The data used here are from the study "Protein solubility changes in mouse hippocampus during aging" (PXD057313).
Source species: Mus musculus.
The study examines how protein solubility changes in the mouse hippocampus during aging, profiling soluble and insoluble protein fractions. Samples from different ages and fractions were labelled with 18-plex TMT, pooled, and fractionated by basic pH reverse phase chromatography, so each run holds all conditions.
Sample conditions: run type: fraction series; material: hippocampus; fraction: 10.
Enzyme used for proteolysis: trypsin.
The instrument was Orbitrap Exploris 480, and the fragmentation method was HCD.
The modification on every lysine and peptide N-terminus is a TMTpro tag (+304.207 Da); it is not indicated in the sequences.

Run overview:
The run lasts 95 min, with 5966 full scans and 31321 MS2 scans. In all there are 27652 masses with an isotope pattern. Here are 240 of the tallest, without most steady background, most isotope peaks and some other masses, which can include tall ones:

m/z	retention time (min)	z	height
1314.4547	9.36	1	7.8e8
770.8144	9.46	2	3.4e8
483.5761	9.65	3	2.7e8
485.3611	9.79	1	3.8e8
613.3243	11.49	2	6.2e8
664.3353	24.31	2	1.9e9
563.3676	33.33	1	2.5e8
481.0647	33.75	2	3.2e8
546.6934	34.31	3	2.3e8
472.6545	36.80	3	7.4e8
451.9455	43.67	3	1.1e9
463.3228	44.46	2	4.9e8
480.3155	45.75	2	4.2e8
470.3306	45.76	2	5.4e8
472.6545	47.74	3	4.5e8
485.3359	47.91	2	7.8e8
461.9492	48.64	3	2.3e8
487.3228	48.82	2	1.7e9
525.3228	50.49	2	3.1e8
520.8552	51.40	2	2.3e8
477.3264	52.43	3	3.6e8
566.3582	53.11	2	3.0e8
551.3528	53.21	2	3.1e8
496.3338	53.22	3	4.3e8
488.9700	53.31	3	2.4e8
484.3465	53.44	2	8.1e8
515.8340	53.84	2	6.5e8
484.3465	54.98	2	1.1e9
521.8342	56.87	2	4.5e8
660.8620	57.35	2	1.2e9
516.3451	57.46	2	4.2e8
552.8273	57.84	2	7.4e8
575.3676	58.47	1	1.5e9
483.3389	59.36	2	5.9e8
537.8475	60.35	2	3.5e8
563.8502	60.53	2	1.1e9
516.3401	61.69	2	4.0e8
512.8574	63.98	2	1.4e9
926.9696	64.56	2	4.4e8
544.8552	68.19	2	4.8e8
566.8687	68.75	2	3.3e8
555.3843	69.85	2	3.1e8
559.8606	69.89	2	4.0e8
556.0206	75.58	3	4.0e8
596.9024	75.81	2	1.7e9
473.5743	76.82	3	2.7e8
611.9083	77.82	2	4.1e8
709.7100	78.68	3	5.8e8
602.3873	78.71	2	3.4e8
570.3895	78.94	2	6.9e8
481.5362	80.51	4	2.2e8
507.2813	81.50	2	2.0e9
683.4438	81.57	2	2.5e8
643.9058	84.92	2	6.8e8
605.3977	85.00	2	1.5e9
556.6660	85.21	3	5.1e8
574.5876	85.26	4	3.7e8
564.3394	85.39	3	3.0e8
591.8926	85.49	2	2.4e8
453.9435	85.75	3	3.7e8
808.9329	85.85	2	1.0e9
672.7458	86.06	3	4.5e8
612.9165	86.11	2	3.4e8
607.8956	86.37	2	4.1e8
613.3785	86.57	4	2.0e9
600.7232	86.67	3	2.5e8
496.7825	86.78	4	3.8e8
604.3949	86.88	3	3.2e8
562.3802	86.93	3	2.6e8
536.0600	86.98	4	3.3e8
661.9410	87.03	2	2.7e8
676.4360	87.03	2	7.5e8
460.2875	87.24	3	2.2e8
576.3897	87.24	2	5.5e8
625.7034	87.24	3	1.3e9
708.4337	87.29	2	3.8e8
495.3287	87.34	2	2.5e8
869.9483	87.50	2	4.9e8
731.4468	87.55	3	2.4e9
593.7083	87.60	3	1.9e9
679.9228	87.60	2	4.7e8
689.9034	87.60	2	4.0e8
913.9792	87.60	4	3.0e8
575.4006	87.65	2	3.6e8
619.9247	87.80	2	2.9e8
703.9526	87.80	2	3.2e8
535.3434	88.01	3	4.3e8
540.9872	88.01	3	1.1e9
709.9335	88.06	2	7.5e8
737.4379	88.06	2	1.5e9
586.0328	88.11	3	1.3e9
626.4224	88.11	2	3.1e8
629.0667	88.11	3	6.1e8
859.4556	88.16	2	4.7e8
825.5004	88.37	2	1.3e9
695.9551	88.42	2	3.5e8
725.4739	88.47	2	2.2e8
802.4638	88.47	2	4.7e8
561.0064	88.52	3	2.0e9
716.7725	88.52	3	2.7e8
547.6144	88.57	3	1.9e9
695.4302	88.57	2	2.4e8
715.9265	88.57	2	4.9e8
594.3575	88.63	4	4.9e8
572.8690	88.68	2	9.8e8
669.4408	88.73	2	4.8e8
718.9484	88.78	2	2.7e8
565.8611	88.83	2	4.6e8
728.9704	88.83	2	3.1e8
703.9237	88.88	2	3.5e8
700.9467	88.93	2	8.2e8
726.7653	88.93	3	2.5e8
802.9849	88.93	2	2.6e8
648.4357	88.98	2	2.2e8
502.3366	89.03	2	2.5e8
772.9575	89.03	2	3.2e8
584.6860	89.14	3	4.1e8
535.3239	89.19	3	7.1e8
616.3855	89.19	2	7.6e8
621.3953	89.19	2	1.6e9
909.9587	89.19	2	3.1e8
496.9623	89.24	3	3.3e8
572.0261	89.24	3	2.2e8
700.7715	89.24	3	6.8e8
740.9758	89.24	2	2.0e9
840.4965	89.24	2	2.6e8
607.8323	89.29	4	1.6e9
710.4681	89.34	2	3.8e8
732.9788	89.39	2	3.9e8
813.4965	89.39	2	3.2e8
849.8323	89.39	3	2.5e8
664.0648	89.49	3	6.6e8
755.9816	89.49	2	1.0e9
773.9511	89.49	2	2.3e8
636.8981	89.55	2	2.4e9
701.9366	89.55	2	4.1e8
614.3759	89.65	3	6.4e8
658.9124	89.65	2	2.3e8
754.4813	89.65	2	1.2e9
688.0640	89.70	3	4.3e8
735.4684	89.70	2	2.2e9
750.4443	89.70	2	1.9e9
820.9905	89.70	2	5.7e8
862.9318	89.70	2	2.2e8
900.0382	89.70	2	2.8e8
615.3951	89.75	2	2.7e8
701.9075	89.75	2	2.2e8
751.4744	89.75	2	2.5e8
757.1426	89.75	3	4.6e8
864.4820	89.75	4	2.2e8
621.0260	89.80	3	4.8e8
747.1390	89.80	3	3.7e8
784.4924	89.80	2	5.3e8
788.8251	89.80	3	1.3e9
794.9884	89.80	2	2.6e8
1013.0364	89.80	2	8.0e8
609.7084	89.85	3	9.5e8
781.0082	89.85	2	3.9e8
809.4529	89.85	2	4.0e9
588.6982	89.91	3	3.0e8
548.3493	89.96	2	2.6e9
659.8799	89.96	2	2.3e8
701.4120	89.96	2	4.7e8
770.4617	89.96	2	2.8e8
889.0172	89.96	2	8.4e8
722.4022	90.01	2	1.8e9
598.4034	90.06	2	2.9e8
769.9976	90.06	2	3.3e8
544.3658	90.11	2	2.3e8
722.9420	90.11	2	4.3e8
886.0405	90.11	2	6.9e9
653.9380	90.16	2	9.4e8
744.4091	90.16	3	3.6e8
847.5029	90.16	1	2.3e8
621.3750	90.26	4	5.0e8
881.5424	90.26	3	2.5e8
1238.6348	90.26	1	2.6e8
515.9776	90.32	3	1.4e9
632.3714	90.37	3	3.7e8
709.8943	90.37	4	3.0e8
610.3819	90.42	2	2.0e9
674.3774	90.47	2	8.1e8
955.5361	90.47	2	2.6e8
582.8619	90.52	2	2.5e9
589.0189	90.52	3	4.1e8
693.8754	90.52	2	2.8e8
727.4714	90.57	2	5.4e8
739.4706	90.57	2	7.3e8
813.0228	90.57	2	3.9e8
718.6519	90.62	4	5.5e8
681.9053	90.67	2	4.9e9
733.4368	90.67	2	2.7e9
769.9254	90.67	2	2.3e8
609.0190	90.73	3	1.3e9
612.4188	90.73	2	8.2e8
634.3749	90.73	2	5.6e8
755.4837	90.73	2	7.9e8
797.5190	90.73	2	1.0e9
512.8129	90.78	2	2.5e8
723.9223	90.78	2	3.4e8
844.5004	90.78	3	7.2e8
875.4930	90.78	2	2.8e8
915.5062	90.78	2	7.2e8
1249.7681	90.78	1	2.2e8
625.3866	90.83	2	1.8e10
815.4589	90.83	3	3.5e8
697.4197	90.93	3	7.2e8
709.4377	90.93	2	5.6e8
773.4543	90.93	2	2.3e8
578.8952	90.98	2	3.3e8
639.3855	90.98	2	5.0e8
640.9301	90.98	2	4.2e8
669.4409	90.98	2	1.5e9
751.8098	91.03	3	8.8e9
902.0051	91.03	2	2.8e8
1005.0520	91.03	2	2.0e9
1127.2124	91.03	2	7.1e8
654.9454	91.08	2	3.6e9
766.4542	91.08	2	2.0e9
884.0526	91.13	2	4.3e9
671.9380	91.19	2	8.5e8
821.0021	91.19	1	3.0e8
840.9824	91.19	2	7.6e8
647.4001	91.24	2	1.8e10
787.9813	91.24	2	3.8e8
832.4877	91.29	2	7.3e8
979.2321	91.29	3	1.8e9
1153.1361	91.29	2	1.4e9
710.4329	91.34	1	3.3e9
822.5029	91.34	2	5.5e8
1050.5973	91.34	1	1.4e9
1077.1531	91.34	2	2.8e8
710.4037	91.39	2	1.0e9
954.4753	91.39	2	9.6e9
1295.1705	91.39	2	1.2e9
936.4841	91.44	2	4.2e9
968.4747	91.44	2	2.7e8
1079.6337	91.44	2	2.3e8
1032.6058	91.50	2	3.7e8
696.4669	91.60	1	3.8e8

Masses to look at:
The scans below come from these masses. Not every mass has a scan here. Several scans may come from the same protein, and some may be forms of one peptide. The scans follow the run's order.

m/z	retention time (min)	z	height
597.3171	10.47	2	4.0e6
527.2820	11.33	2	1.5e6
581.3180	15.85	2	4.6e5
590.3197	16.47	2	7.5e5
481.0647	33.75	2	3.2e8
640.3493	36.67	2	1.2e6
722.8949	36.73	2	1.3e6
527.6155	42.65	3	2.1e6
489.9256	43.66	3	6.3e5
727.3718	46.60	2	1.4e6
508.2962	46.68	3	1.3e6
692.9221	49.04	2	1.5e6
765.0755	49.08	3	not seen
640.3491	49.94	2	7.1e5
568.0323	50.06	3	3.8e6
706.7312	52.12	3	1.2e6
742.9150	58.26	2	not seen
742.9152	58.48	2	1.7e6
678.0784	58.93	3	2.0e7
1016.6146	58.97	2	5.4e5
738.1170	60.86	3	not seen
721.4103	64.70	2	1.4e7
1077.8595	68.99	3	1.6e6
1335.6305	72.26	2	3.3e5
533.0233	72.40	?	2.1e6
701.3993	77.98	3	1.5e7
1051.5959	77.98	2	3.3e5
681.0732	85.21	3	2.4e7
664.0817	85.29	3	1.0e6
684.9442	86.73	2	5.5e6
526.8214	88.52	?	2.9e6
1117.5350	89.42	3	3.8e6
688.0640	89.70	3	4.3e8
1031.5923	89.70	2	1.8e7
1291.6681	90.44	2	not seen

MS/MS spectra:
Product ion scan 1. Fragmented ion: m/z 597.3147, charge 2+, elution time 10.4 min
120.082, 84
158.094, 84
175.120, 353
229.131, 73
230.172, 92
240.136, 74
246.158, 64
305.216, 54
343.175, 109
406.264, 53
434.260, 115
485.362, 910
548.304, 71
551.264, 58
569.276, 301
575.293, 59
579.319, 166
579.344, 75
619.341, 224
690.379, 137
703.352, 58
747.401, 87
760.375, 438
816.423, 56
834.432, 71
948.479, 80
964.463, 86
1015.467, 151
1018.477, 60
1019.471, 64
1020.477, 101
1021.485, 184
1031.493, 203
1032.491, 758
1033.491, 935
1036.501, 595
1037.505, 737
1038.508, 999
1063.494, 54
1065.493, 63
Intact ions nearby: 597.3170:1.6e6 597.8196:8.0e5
Rank 1: EGGAAGSNAR
Reliability: 90%
Source protein: WAS/WASL-interacting protein family member 3 (Wipf3, P0C7L0)
Peaks accounted for:
158.094: y1-NH3
175.120: y1
229.131: y2-NH3
246.158: y2
305.216: cleaved tag
343.175: y3-NH3
406.264: a1
434.260: b1
548.304: b3
575.293: y6
619.341: b4
690.379: b5
703.352: y8
747.401: b6
760.375: y9
816.423: b7-H2O
834.432: b7
948.479: b8

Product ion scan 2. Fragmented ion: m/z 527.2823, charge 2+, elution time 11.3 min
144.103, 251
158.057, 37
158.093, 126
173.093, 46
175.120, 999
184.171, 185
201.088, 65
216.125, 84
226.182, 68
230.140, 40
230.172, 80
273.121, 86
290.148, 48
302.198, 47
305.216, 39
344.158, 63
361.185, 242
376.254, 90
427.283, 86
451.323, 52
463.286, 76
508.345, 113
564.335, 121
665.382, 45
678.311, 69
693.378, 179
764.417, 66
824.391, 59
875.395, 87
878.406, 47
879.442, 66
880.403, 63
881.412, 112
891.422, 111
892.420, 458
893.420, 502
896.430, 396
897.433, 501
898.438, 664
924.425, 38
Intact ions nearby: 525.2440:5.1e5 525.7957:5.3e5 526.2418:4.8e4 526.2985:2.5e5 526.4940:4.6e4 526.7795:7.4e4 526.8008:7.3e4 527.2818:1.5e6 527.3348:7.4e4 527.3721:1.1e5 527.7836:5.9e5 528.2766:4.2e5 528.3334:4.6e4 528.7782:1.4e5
Rank 1: ASTEADR
Reliability: 99%
Source protein: Eukaryotic translation initiation factor 4 gamma 3 (Eif4g3, Q80XI3)
Peaks accounted for:
158.093: y1-NH3
175.120: y1
273.121: y2-NH3
290.148: y2
305.216: cleaved tag
344.158: y3-NH3
361.185: y3
376.254: b1
463.286: b2
564.335: b3
665.382: a4
678.311: y6
693.378: b4
764.417: b5
879.442: b6

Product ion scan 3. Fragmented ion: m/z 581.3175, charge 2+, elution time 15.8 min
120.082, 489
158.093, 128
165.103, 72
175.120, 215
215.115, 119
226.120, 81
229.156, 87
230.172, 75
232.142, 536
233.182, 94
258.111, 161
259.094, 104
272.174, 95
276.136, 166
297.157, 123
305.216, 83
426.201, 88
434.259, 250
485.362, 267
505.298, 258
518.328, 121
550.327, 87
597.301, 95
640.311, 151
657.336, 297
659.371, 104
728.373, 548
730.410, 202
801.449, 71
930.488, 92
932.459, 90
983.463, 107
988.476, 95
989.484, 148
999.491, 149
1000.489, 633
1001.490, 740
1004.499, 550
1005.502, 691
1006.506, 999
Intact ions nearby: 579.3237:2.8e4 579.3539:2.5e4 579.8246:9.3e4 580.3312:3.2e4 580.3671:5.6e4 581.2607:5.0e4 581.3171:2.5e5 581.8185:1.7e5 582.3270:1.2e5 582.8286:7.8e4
Rank 1: EAPGAAEGR
Reliability: 99%
Source protein: Solute carrier family 12 member 9 (Slc12a9, Q99MR3)
Peaks accounted for:
158.093: y1-NH3
175.120: y1
215.115: y2-NH3
226.120: int(APG)
232.142: y2
258.111: int(AEG)
297.157: int(APGA)
305.216: cleaved tag
426.201: int(PGAAE)
434.259: b1
505.298: b2
640.311: y7-NH3
657.336: y7
659.371: b4
728.373: y8
730.410: b5
801.449: b6
930.488: b7

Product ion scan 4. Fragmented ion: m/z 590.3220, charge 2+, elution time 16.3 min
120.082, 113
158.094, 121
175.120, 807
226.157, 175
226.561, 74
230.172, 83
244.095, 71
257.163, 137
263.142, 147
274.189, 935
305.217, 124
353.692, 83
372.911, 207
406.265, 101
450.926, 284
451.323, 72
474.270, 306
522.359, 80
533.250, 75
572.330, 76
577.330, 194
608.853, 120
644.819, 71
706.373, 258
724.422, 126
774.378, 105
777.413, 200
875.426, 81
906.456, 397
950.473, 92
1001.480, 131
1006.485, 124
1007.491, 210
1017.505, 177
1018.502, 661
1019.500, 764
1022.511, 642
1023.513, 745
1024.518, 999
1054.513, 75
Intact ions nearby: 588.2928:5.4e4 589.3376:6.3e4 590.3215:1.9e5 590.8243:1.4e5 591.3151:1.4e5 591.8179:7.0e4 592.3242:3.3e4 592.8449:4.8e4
Rank 1: TGNEAEVR
Reliability: 99%
Source protein: Netrin receptor DCC (Dcc, P70211)
Peaks accounted for:
158.094: y1-NH3
175.120: y1
257.163: y2-NH3
274.189: y2
305.217: cleaved tag
406.265: b1
474.270: y4
577.330: b3
706.373: b4
774.378: y7
777.413: b5
906.456: b6

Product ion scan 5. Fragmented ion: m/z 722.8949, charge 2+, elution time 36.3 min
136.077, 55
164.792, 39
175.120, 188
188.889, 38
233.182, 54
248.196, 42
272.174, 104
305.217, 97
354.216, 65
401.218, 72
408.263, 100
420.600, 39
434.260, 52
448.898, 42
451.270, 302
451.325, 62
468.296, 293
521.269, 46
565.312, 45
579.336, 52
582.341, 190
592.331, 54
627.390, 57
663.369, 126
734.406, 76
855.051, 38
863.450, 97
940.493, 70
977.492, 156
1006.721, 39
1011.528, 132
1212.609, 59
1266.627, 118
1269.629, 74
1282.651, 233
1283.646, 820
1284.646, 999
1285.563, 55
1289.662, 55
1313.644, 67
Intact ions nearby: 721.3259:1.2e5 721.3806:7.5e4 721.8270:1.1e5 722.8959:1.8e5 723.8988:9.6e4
Rank 1: EASAAENPPVR
Reliability: 99%
Source protein: Laminin subunit alpha-1 (Lama1, P19137)
Peaks accounted for:
175.120: y1
305.217: cleaved tag
354.216: y3-NH3
434.260: b1
451.270: y4-NH3
468.296: y4
565.312: y5-NH3
582.341: y5
592.331: b3
663.369: b4
734.406: b5
863.450: b6
940.493: y9
977.492: b7
1011.528: y10

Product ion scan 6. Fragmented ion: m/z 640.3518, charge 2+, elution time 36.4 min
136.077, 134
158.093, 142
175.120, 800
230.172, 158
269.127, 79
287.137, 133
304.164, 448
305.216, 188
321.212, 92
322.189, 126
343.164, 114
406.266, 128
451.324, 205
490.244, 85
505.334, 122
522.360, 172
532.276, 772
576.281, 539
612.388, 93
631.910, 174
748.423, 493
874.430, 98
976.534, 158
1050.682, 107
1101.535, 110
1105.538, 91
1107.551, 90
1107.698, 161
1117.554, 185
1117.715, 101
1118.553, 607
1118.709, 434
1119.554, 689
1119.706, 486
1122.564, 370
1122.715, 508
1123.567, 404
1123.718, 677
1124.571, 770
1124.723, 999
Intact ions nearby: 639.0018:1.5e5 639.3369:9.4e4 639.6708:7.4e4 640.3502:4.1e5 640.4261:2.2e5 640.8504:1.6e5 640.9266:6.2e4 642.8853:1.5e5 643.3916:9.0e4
Rank 1: TVQDVEER
Reliability: 98%
Source protein: Son of sevenless homolog 2 (Sos2, Q02384)
Peaks accounted for:
158.093: y1-NH3
175.120: y1
287.137: y2-NH3
304.164: y2
305.216: cleaved tag
343.164: int(VQD)
406.266: b1
505.334: b2
532.276: y4
748.423: b4
874.430: y7
976.534: b6

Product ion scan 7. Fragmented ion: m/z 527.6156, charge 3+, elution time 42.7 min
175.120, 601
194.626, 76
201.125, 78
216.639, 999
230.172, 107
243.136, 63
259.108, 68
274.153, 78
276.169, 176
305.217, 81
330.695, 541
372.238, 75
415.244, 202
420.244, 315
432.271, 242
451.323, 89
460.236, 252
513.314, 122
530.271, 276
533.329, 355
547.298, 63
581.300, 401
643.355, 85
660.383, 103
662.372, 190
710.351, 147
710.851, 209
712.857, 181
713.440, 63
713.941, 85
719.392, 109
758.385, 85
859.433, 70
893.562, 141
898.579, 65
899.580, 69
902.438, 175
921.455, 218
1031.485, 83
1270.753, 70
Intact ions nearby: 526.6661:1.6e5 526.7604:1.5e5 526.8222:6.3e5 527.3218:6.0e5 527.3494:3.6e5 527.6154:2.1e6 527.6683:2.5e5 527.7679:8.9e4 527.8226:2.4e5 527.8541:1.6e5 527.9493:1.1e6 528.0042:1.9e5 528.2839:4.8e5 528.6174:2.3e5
Rank 1: DLEGSDIDTRR
Reliability: 99%
Source protein: Exportin-2 (Cse1l, Q9ERK4)
Peaks accounted for:
175.120: y1
216.639: y3++
243.136: int(LE)
274.153: y4++
305.217: cleaved tag
330.695: y5++
415.244: y3-NH3
420.244: b1
432.271: y3
460.236: y8++
530.271: y4-NH3
533.329: b2
547.298: y4
581.300: y10++
643.355: y5-NH3
660.383: y5
662.372: b3
719.392: b4
758.385: y6-NH3
902.438: y8-NH3
921.455: b6
1031.485: y9-NH3

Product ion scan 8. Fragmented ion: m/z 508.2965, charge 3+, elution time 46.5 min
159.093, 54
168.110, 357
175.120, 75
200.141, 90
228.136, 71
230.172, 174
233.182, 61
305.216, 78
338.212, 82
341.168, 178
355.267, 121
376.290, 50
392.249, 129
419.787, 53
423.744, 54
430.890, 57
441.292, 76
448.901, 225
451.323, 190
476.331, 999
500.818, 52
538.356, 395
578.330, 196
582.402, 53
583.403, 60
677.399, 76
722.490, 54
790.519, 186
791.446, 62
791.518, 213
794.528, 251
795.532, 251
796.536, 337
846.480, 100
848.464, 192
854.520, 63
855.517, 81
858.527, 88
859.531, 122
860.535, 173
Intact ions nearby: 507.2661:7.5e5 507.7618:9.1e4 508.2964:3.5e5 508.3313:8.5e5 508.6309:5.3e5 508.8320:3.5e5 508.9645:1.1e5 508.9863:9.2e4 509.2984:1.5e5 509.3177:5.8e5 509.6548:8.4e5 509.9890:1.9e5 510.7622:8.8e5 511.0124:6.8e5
Rank 1: SWVGGGHSK
Reliability: 99%
Source protein: Protein CLEC16A (Clec16a, Q80U30)
Peaks accounted for:
159.093: imm W
305.216: cleaved tag
338.212: y3++
392.249: b1
423.744: y6++
451.323: y1
538.356: y2
578.330: b2
677.399: b3
791.446: b5
846.480: y6
848.464: b6

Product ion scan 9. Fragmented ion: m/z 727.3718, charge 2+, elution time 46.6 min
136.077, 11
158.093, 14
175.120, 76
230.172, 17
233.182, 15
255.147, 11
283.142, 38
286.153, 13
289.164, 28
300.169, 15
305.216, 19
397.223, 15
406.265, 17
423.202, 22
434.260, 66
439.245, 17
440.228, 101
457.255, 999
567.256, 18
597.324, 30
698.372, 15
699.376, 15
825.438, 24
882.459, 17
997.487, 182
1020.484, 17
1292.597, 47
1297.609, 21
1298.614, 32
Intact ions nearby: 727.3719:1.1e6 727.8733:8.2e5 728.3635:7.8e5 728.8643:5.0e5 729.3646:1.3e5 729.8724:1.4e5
Rank 1: EYEVGDPGQR
Reliability: 99%
Source protein: AT-rich interactive domain-containing protein 1A (Arid1a, A2BH40)
Peaks accounted for:
136.077: imm Y
158.093: y1-NH3
175.120: y1
283.142: int(PGQ)
286.153: y2-NH3
305.216: cleaved tag
406.265: a1
434.260: b1
439.245: y4-H2O
440.228: y4-NH3
457.255: y4
597.324: b2
698.372: a3
825.438: b4
882.459: b5
997.487: b6
1020.484: y9

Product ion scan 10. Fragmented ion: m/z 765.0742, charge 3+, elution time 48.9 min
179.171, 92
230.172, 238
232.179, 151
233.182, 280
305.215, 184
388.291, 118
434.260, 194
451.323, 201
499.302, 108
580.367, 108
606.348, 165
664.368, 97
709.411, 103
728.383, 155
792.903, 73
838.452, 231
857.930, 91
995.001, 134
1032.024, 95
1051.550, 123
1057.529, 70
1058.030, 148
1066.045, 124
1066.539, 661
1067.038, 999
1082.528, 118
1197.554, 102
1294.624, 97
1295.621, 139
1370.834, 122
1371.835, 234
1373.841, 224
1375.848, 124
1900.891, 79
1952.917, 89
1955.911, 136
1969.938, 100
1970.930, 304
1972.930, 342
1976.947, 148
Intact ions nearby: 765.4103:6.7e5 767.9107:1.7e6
Rank 1: ETKEDEDEEEK
Reliability: 98%
Source protein: E3 ubiquitin-protein ligase TRIM37 (Trim37, Q6PCX9)
Peaks accounted for:
305.215: cleaved tag
434.260: b1
451.323: y1
580.367: y2
606.348: b5++
709.411: y3
728.383: b7++
792.903: b8++
838.452: y4
1082.528: y6
1197.554: y7

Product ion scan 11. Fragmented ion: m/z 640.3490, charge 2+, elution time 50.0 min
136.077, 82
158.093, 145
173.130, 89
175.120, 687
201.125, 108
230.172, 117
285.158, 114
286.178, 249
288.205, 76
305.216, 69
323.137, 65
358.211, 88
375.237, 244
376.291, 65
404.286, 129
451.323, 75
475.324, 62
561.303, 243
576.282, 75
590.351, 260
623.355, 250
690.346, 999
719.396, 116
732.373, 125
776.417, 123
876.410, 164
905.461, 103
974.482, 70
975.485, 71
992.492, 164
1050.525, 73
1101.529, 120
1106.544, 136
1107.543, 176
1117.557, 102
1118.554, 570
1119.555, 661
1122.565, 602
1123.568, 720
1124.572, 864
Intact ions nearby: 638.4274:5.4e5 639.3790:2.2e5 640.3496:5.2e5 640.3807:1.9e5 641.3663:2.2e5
Rank 1: VADEGESLR
Reliability: 99%
Source protein: Eukaryotic translation initiation factor 4 gamma 3 (Eif4g3, Q80XI3)
Peaks accounted for:
158.093: y1-NH3
173.130: int(SL-CO)
175.120: y1
201.125: int(SL)
288.205: y2
305.216: cleaved tag
358.211: y3-NH3
375.237: y3
376.291: a1
404.286: b1
475.324: b2
561.303: y5
590.351: b3
690.346: y6
719.396: b4
776.417: b5
876.410: y8
905.461: b6
974.482: b7-H2O
975.485: b7-H2O iso1
992.492: b7

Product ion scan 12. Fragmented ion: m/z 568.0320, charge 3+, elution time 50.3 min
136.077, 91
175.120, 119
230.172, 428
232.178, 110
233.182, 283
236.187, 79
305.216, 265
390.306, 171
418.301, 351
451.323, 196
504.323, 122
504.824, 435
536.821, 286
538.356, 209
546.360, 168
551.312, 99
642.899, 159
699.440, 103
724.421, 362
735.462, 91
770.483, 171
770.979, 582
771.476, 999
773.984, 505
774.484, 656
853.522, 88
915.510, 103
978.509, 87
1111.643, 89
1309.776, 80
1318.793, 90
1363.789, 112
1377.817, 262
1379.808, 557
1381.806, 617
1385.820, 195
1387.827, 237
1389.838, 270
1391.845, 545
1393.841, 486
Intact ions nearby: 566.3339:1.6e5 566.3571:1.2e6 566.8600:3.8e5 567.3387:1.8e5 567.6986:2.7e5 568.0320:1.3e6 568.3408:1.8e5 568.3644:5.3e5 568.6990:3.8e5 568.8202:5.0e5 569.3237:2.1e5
Rank 1: IQKGESK
Reliability: 90%
Source protein: KH domain-containing, RNA-binding, signal transduction-associated protein 1 (Khdrbs1, Q60749)
Peaks accounted for:
305.216: cleaved tag
390.306: a1
418.301: b1
451.323: y1
538.356: y2
546.360: b2
642.899: y6++
724.421: y4

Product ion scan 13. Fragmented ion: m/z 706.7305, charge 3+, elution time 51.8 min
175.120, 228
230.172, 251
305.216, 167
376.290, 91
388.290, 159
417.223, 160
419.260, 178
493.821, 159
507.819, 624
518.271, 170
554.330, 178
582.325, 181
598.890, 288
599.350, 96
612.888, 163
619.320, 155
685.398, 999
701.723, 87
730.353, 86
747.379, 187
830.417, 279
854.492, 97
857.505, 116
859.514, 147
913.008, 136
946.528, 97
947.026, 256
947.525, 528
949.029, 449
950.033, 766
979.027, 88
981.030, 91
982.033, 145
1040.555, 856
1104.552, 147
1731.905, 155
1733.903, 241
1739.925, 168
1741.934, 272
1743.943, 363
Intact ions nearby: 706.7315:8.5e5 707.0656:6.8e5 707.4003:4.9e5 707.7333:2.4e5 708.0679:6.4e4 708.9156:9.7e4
Rank 1: NYKPIM[Oxidation]QTTGNAR
Reliability: 99%
Source protein: Neutral cholesterol ester hydrolase 1 (Nceh1, Q8BLF1)
Peaks accounted for:
175.120: y1
305.216: cleaved tag
417.223: y4
419.260: b1
507.819: b3++
518.271: y5
554.330: a2
582.325: b2
612.888: b5++
619.320: y6
685.398: prec-CH4SO+++
730.353: y7-NH3
747.379: y7
830.417: y8-CH4SO
1040.555: y10-CH4SO
1104.552: y10

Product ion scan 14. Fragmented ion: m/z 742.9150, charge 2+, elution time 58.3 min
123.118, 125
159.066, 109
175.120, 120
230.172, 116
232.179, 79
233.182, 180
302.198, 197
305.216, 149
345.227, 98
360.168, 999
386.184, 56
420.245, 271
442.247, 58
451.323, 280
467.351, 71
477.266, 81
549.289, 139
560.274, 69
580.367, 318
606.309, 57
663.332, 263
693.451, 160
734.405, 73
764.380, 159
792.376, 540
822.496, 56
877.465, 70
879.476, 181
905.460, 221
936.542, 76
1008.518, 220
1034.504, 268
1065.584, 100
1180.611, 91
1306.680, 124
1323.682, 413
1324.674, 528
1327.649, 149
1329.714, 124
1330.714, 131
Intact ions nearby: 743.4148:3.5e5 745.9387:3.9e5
Rank 1: DENEIEK
Reliability: 99%
Source protein: Structural maintenance of chromosomes protein 1A (Smc1a, Q9CU62)
Peaks accounted for:
305.216: cleaved tag
420.245: b1
451.323: y1
549.289: b2
580.367: y2
663.332: b3
693.451: y3
734.405: prec-NH3++
764.380: a4
792.376: b4
822.496: y4
877.465: a5
905.460: b5
936.542: y5
1034.504: b6
1065.584: y6

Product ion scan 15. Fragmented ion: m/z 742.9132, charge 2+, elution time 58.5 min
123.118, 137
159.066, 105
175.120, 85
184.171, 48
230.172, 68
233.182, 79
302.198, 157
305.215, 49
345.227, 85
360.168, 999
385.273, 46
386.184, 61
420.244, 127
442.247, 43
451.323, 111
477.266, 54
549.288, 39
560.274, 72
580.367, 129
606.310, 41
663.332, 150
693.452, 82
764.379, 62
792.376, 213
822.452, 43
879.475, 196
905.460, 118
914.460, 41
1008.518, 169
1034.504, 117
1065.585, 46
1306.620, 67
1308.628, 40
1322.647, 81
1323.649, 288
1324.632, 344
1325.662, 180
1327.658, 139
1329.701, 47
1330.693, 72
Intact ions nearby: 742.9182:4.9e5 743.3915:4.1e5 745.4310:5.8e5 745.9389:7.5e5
Same precursor as scan 14 and at about the same time. The peaks in common include that scan's b3, b4, b5, b6, y1, y2, y3 and y6.
Rank 1: DENEIEK
Reliability: 99%
Source protein: Structural maintenance of chromosomes protein 1A (Smc1a, Q9CU62)
Peaks accounted for:
305.215: cleaved tag
420.244: b1
451.323: y1
549.288: b2
580.367: y2
663.332: b3
693.452: y3
764.379: a4
792.376: b4
905.460: b5
1034.504: b6
1065.585: y6

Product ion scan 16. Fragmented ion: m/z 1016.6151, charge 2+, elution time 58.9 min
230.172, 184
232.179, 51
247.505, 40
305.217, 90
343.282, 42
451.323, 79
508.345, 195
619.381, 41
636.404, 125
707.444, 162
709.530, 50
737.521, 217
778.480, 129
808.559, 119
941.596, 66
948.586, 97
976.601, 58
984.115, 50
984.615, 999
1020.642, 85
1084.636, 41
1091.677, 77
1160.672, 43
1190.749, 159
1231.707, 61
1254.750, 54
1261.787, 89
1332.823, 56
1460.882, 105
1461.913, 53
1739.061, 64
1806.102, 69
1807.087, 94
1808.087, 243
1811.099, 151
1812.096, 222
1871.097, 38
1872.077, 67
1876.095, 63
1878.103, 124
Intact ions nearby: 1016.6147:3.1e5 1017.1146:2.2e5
Rank 1: KAM[Oxidation]EAVAAQGK
Reliability: 99%
Source protein: Phosphoglycerate mutase 2 (Pgam2, O70250) (or a close relative)
Peaks accounted for:
305.217: cleaved tag
451.323: y1
508.345: y2
619.381: y3-NH3
636.404: y3
707.444: y4
709.530: a1
737.521: b1
778.480: y5
808.559: b2
948.586: y7
984.615: prec-CH4SO++
1020.642: b4-CH4SO
1084.636: b4
1091.677: b5-CH4SO
1160.672: y9-CH4SO
1190.749: b6-CH4SO
1231.707: y10-CH4SO
1254.750: b6
1261.787: b7-CH4SO
1332.823: b8-CH4SO
1460.882: b9-CH4SO

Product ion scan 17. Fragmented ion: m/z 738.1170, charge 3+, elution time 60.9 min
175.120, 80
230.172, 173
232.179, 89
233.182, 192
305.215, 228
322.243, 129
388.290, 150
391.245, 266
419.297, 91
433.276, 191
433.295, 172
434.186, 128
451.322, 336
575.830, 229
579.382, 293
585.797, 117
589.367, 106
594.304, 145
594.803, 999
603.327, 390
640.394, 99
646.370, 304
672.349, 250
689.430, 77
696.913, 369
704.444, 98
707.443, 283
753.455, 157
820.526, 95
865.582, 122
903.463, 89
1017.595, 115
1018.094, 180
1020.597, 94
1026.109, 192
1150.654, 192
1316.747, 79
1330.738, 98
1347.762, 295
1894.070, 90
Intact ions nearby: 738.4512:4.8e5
Rank 1: QKPGGTTNLQQK
Reliability: 99%
Source protein: Inactive tyrosine-protein kinase PRAG1 (Prag1, Q571I4)
Peaks accounted for:
305.215: cleaved tag
433.276: b1
433.295: b2++
451.322: y1
579.382: y2
589.367: b6++
689.430: y3-H2O
696.913: b8++
707.443: y3
753.455: b9++
820.526: y4
865.582: b2
1330.738: y10-NH3
1347.762: y10

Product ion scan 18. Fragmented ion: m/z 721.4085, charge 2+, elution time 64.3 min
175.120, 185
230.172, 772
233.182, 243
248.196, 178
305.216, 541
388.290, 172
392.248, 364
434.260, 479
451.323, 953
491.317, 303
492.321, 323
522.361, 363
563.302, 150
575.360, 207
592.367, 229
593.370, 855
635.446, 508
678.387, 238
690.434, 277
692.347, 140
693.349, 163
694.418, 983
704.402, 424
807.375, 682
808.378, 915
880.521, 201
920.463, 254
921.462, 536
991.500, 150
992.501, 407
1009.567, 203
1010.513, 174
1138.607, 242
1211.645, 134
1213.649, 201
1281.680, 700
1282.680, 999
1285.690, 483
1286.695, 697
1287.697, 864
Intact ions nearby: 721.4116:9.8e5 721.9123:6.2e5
Rank 1: EEEDLAK
Reliability: 99%
Source protein: Signal transducing adapter molecule 1 (Stam, P70297)
Peaks accounted for:
305.216: cleaved tag
434.260: b1
451.323: y1
522.361: y2
563.302: b2
635.446: y3
692.347: b3
807.375: b4
920.463: b5
991.500: b6

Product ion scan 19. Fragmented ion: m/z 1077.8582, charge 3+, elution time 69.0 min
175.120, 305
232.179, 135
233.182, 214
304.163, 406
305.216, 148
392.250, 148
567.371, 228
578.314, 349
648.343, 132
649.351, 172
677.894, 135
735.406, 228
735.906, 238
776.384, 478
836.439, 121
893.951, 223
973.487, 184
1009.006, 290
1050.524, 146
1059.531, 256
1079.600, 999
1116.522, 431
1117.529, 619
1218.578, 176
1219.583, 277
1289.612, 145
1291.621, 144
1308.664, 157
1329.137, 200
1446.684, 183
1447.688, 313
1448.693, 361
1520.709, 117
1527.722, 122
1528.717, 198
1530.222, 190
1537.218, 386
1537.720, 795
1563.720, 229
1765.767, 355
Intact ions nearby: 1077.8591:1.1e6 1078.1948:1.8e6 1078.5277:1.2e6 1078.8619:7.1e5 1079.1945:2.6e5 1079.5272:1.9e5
Rank 1: SADAGSQKDSDDSAATPQDETIEER
Reliability: 90%
Source protein: Triple functional domain protein (Trio, Q0KL02)
Peaks accounted for:
175.120: y1
304.163: y2
305.216: cleaved tag
392.250: b1
578.314: b3
649.351: b4
776.384: y6
1116.522: y9
1219.583: b19-H2O++
1446.684: y13
1447.688: y13 iso1
1448.693: y13 iso2
1520.709: b24-NH3++

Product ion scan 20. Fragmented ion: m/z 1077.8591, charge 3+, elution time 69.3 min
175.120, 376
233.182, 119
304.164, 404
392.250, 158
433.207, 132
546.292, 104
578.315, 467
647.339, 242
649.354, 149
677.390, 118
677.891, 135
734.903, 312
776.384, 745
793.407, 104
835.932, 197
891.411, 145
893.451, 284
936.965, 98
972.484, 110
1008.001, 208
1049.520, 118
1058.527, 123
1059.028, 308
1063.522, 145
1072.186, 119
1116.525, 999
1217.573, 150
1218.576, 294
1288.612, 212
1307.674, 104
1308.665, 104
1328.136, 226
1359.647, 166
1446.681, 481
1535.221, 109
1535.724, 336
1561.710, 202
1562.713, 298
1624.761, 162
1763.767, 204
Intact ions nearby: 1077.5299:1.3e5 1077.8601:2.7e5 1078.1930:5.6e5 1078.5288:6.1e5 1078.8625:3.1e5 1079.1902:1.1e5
The same precursor as scan 19 and at about the same time. Recurring here: that scan's b1, b3, b4, y1, y2, y6, y9 and y13.
Rank 1: SADAGSQKDSDDSAATPQDETIEER
Reliability: 99%
Source protein: Triple functional domain protein (Trio, Q0KL02)
Peaks accounted for:
175.120: y1
304.164: y2
392.250: b1
433.207: y3
546.292: y4
578.315: b3
647.339: y5
649.354: b4
677.390: b8++
677.891: b8++ iso1
734.903: b9++
776.384: y6
793.407: b6
835.932: b11++
891.411: y7
893.451: b12++
936.965: b13++
972.484: b14++
1008.001: b15++
1049.520: b16-H2O++
1058.527: b16++
1059.028: b16++ iso1
1072.186: prec-NH3+++
1116.525: y9
1217.573: y10
1288.612: y11
1359.647: y12
1446.681: y13
1561.710: y14
1562.713: y14 iso1
1763.767: y16

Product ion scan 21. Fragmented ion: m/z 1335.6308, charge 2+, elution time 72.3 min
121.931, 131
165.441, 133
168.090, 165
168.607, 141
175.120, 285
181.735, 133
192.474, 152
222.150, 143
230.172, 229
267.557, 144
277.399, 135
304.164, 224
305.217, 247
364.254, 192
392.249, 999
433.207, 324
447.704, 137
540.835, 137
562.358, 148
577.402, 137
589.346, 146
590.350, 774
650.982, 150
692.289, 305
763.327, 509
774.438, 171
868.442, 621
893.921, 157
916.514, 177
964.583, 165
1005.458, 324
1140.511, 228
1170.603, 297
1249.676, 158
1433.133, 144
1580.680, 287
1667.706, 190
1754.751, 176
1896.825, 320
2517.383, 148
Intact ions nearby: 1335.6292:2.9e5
Rank 1: SPTPSAASSSASNSELEAGSDEER
Reliability: 99%
Source protein: Protein phosphatase Slingshot homolog 1 (Ssh1, Q76I79)
Peaks accounted for:
175.120: y1
304.164: y2
305.217: cleaved tag
364.254: a1
392.249: b1
433.207: y3
562.358: a3
590.350: b3
692.289: y6
763.327: y7
774.438: b5
916.514: b7
1005.458: y9
1580.680: y15
1667.706: y16
1754.751: y17
1896.825: y19

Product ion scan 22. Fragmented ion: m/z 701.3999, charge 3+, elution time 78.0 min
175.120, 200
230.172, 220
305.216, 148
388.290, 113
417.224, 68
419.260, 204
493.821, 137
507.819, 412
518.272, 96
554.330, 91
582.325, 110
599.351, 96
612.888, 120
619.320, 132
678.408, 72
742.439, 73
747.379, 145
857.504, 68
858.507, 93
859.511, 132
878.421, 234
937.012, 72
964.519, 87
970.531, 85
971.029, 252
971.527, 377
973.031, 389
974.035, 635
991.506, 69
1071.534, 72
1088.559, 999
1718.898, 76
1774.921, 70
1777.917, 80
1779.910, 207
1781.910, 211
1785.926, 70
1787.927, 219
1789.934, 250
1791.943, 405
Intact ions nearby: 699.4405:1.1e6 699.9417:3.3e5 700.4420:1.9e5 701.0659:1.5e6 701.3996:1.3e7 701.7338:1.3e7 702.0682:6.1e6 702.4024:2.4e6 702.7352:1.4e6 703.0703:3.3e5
Compared with scan 13, the neutral mass is about 15.99 Da lighter. The peaks in common include that scan's b2, b3++, b5++, y1, y4, y5, y6 and y7. Shifted by that mass: that scan's y10 to 1088.559.
Rank 1: NYKPIMQTTGNAR
Reliability: 99%
Source protein: Neutral cholesterol ester hydrolase 1 (Nceh1, Q8BLF1)
Peaks accounted for:
175.120: y1
305.216: cleaved tag
417.224: y4
419.260: b1
507.819: b3++
518.272: y5
554.330: a2
582.325: b2
612.888: b5++
619.320: y6
678.408: b6++
742.439: b7++
747.379: y7
878.421: y8
991.506: y9
1071.534: y10-NH3
1088.559: y10

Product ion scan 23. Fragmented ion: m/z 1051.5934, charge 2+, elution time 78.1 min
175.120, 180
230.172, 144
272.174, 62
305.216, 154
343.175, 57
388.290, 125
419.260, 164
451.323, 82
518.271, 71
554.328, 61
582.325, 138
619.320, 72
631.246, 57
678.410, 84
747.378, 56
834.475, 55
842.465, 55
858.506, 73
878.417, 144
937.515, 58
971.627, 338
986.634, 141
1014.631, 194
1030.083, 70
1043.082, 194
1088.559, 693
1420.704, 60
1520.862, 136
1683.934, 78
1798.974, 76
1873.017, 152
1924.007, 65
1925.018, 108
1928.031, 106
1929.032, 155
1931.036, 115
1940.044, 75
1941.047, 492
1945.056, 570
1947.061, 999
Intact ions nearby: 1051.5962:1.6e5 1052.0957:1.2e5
Same neutral mass as scan 22, at another charge and at about the same time. Shared peaks include that scan's b2, b6++, y1, y5, y6, y7, y8 and y10.
Rank 1: NYKPIMQTTGNAR
Reliability: 99%
Source protein: Neutral cholesterol ester hydrolase 1 (Nceh1, Q8BLF1)
Peaks accounted for:
175.120: y1
305.216: cleaved tag
343.175: y3-NH3
419.260: b1
518.271: y5
554.328: a2
582.325: b2
619.320: y6
678.410: b6++
747.378: y7
834.475: b9-H2O++
842.465: y12++
878.417: y8
986.634: a3
1014.631: b3
1043.082: prec-NH3++
1088.559: y10
1520.862: y11
1683.934: y12

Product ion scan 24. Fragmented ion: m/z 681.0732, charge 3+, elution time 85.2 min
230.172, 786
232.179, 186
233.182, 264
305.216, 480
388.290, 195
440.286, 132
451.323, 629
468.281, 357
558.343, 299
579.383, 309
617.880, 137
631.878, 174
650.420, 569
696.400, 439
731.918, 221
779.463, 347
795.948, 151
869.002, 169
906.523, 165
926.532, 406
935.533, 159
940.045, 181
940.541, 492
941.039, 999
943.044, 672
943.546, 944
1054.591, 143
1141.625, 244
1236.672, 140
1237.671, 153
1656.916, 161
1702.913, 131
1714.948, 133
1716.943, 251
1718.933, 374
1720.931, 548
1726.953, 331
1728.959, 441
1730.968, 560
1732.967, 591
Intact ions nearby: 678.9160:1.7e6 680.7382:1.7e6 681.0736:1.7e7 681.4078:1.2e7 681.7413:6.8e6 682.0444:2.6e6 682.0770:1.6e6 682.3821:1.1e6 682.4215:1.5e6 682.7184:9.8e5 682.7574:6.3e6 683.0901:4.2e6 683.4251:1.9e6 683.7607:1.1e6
Rank 1: YKSQFEAQK
Reliability: 99%
Source protein: Isocitrate dehydrogenase [NADP] cytoplasmic (Idh1, O88844)
Peaks accounted for:
305.216: cleaved tag
440.286: a1
451.323: y1
468.281: b1
558.343: b4++
579.383: y2
631.878: b5++
650.420: y3
696.400: b6++
731.918: b7++
779.463: y4
795.948: b8++
926.532: y5
1054.591: y6
1141.625: y7

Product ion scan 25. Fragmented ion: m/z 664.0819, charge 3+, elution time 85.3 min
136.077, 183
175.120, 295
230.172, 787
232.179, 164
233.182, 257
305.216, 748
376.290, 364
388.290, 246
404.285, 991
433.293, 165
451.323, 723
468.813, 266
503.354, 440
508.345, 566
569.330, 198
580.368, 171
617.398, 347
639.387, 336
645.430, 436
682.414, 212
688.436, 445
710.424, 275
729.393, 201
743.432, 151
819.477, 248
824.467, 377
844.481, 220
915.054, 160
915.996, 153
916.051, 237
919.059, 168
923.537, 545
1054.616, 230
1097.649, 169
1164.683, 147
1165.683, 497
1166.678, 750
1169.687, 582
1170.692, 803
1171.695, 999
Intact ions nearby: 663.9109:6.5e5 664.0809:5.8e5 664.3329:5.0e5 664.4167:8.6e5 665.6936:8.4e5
Rank 1: KQAPLTYEK
Reliability: 90%
Source protein: AT-rich interactive domain-containing protein 1A (Arid1a, A2BH40)
Peaks accounted for:
136.077: imm Y
305.216: cleaved tag
433.293: b2++
451.323: y1
468.813: b3++
580.368: y2
743.432: y3
844.481: y4
1054.616: y6

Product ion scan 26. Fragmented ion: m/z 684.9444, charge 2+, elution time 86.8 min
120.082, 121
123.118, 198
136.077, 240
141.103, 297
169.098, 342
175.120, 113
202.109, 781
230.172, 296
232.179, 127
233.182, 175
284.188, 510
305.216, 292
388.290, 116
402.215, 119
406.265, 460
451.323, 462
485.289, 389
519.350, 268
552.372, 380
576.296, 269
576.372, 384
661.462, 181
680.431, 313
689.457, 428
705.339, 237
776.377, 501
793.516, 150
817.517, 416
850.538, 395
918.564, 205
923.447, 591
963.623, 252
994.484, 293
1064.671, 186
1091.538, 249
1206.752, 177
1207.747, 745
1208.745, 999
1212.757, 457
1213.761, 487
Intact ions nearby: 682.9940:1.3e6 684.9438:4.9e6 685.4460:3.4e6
Rank 1: TLGLQTK
Reliability: 99%
Source protein: Nuclear pore complex protein Nup107 (Nup107, Q8BH74)
Peaks accounted for:
305.216: cleaved tag
406.265: b1
451.323: y1
519.350: b2
552.372: y2
576.372: b3
661.462: a4
680.431: y3
689.457: b4
793.516: y4
817.517: b5
850.538: y5
918.564: b6
963.623: y6

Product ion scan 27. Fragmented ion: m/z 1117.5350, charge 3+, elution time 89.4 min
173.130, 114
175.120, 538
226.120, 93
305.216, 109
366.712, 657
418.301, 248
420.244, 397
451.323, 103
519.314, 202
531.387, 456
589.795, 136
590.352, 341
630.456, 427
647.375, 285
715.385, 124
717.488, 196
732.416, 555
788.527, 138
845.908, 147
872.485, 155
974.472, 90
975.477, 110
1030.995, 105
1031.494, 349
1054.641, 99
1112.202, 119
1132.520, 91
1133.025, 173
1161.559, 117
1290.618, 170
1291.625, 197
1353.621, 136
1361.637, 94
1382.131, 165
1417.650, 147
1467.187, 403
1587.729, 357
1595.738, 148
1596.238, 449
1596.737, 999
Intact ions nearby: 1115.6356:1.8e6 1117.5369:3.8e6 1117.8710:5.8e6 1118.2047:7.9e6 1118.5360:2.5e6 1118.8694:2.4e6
Rank 1: DVAGPQSESDLEESGPAAEWSGDGSGSLRR
Reliability: 90%
Source protein: Kinesin light chain 2 (Klc2, O88448)
Peaks accounted for:
175.120: y1
226.120: int(AGP)
305.216: cleaved tag
366.712: y7++
420.244: b1
519.314: b2
590.352: b3
647.375: b4
715.385: y7-NH3
732.416: y7
872.485: b6
974.472: y10-NH3
975.477: y10-NH3 iso1
1030.995: y20++
1290.618: b10
1291.625: b10 iso1

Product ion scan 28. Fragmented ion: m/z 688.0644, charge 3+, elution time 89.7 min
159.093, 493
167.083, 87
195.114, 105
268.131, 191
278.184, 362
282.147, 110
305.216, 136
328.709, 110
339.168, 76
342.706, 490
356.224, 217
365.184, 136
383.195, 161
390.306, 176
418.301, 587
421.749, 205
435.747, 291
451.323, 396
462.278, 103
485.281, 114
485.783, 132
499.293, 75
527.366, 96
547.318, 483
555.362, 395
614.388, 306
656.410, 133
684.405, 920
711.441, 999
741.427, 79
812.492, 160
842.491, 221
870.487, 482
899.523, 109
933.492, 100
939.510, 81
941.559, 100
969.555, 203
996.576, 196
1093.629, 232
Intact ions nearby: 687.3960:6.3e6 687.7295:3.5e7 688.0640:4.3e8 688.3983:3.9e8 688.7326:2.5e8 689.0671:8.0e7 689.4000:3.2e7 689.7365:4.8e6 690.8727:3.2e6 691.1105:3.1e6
Rank 1: IHEWVPPSTPYK
Reliability: 99%
Source protein: NADH dehydrogenase [ubiquinone] 1 alpha subcomplex subunit 12 (Ndufa12, Q7TMF3)
Peaks accounted for:
159.093: imm W
195.114: int(PP)
278.184: b2++
282.147: int(PPS)
305.216: cleaved tag
342.706: b3++
356.224: y3++
383.195: int(PPST)
390.306: a1
418.301: b1
435.747: b4++
451.323: y1
485.281: b5++
485.783: b5++ iso1
527.366: a2
547.318: y7++
555.362: b2
614.388: y2
656.410: a3
684.405: b3
711.441: y3
812.492: y4
842.491: a4
870.487: b4
899.523: y5
941.559: a5
969.555: b5
996.576: y6
1093.629: y7

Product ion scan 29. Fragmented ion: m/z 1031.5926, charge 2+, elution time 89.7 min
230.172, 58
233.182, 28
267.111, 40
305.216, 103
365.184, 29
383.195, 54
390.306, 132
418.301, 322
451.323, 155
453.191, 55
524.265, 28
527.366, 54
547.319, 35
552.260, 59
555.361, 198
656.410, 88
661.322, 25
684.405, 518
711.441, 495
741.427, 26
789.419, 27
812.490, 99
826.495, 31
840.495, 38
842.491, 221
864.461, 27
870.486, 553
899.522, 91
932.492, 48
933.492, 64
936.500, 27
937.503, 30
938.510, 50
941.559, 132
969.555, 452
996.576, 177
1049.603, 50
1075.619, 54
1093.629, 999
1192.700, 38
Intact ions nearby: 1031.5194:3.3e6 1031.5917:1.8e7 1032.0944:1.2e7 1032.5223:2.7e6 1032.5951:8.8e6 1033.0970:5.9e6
The same neutral mass as scan 28, at another charge and at about the same time. Shared peaks include that scan's b5, y1, y3, y4, y5, y6, y7 and y7++.
Rank 1: IHEWVPPSTPYK
Reliability: 99%
Source protein: NADH dehydrogenase [ubiquinone] 1 alpha subcomplex subunit 12 (Ndufa12, Q7TMF3)
Peaks accounted for:
267.111: int(HE)
305.216: cleaved tag
383.195: int(PPST)
390.306: a1
418.301: b1
451.323: y1
453.191: int(HEW)
527.366: a2
547.319: y7++
552.260: int(HEWV)
555.361: b2
656.410: a3
684.405: b3
711.441: y3
812.490: y4
842.491: a4
870.486: b4
899.522: y5
941.559: a5
969.555: b5
996.576: y6
1075.619: y7-H2O
1093.629: y7
1192.700: y8

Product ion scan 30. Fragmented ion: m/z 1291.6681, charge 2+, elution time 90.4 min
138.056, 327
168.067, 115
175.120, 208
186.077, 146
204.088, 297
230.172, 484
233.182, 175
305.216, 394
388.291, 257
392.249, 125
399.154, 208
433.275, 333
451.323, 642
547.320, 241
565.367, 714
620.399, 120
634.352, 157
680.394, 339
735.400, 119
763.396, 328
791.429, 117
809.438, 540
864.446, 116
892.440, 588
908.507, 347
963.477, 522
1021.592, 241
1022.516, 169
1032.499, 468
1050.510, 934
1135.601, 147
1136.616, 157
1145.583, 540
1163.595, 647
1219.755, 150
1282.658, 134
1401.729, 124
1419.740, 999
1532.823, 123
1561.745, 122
Rank 1: QNSEEASLPGEDIVEDNK
Reliability: 99%
Source protein: Potassium voltage-gated channel subfamily KQT member 2 (Kcnq2, Q9Z351)
Peaks accounted for:
305.216: cleaved tag
399.154: int(PGED)
433.275: b1
451.323: y1
547.320: b2
565.367: y2
634.352: b3
680.394: y3
735.400: a4
763.396: b4
791.429: y4-H2O
809.438: y4
864.446: a5
892.440: b5
908.507: y5
963.477: b6
1021.592: y6
1022.516: a7
1032.499: b7-H2O
1050.510: b7
1135.601: a8
1136.616: y7
1145.583: b8-H2O
1163.595: b8
1282.658: prec-H2O++
1401.729: y10-H2O
1419.740: y10
1532.823: y11
1561.745: b12

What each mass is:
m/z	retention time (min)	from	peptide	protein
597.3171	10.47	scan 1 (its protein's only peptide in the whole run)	EGGAAGSNAR	Wipf3 (rests on one peptide)
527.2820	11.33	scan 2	ASTEADR	Eif4g3
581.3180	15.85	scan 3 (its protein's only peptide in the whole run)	EAPGAAEGR	Slc12a9 (rests on one peptide)
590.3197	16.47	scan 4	TGNEAEVR	Dcc
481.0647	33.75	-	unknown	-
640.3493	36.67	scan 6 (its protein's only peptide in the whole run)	TVQDVEER	Sos2 (rests on one peptide)
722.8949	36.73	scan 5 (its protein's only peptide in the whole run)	EASAAENPPVR	Lama1 (rests on one peptide)
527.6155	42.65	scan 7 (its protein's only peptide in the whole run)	DLEGSDIDTRR	Cse1l (rests on one peptide)
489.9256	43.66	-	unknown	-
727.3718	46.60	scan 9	EYEVGDPGQR	Arid1a
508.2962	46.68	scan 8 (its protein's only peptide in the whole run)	SWVGGGHSK	Clec16a (rests on one peptide)
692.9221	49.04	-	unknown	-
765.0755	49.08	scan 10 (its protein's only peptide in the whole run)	ETKEDEDEEEK	Trim37 (rests on one peptide)
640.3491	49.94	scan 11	VADEGESLR	Eif4g3
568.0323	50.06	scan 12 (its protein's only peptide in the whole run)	IQKGESK	Khdrbs1 (rests on one peptide)
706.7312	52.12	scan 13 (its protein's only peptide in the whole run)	NYKPIM[Oxidation]QTTGNAR	Nceh1 (rests on one peptide)
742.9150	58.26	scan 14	DENEIEK	Smc1a
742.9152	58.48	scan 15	DENEIEK	Smc1a
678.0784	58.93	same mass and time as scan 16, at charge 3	KAM[Oxidation]EAVAAQGK	Pgam2 (or a close relative)
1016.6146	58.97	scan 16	KAM[Oxidation]EAVAAQGK	Pgam2 (or a close relative)
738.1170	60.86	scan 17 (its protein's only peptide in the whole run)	QKPGGTTNLQQK	Prag1 (rests on one peptide)
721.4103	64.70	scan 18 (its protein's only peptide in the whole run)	EEEDLAK	Stam (rests on one peptide)
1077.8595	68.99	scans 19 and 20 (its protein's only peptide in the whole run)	SADAGSQKDSDDSAATPQDETIEER	Trio (rests on one peptide)
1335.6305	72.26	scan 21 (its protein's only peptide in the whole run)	SPTPSAASSSASNSELEAGSDEER	Ssh1 (rests on one peptide)
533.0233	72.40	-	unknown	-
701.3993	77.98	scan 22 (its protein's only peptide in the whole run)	NYKPIMQTTGNAR	Nceh1 (rests on one peptide)
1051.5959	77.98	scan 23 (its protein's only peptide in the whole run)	NYKPIMQTTGNAR	Nceh1 (rests on one peptide)
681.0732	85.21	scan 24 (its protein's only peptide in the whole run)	YKSQFEAQK	Idh1 (rests on one peptide)
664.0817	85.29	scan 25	KQAPLTYEK	Arid1a
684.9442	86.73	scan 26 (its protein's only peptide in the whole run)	TLGLQTK	Nup107 (rests on one peptide)
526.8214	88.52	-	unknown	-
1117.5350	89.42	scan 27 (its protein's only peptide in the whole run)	DVAGPQSESDLEESGPAAEWSGDGSGSLRR	Klc2 (rests on one peptide)
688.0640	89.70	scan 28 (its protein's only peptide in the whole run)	IHEWVPPSTPYK	Ndufa12 (rests on one peptide)
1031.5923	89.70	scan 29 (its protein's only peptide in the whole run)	IHEWVPPSTPYK	Ndufa12 (rests on one peptide)
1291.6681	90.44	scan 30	QNSEEASLPGEDIVEDNK	Kcnq2

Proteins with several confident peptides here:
- Scans 2 and 11: 2 peptides of Eukaryotic translation initiation factor 4 gamma 3 (Eif4g3, Q80XI3). These scans cover residues 446-454 and 1183-1189 of its 1579 residues.
- Scans 9 and 25: 2 peptides of AT-rich interactive domain-containing protein 1A (Arid1a, A2BH40). These scans cover residues 1734-1743 and 2023-2031 of its 2283 residues.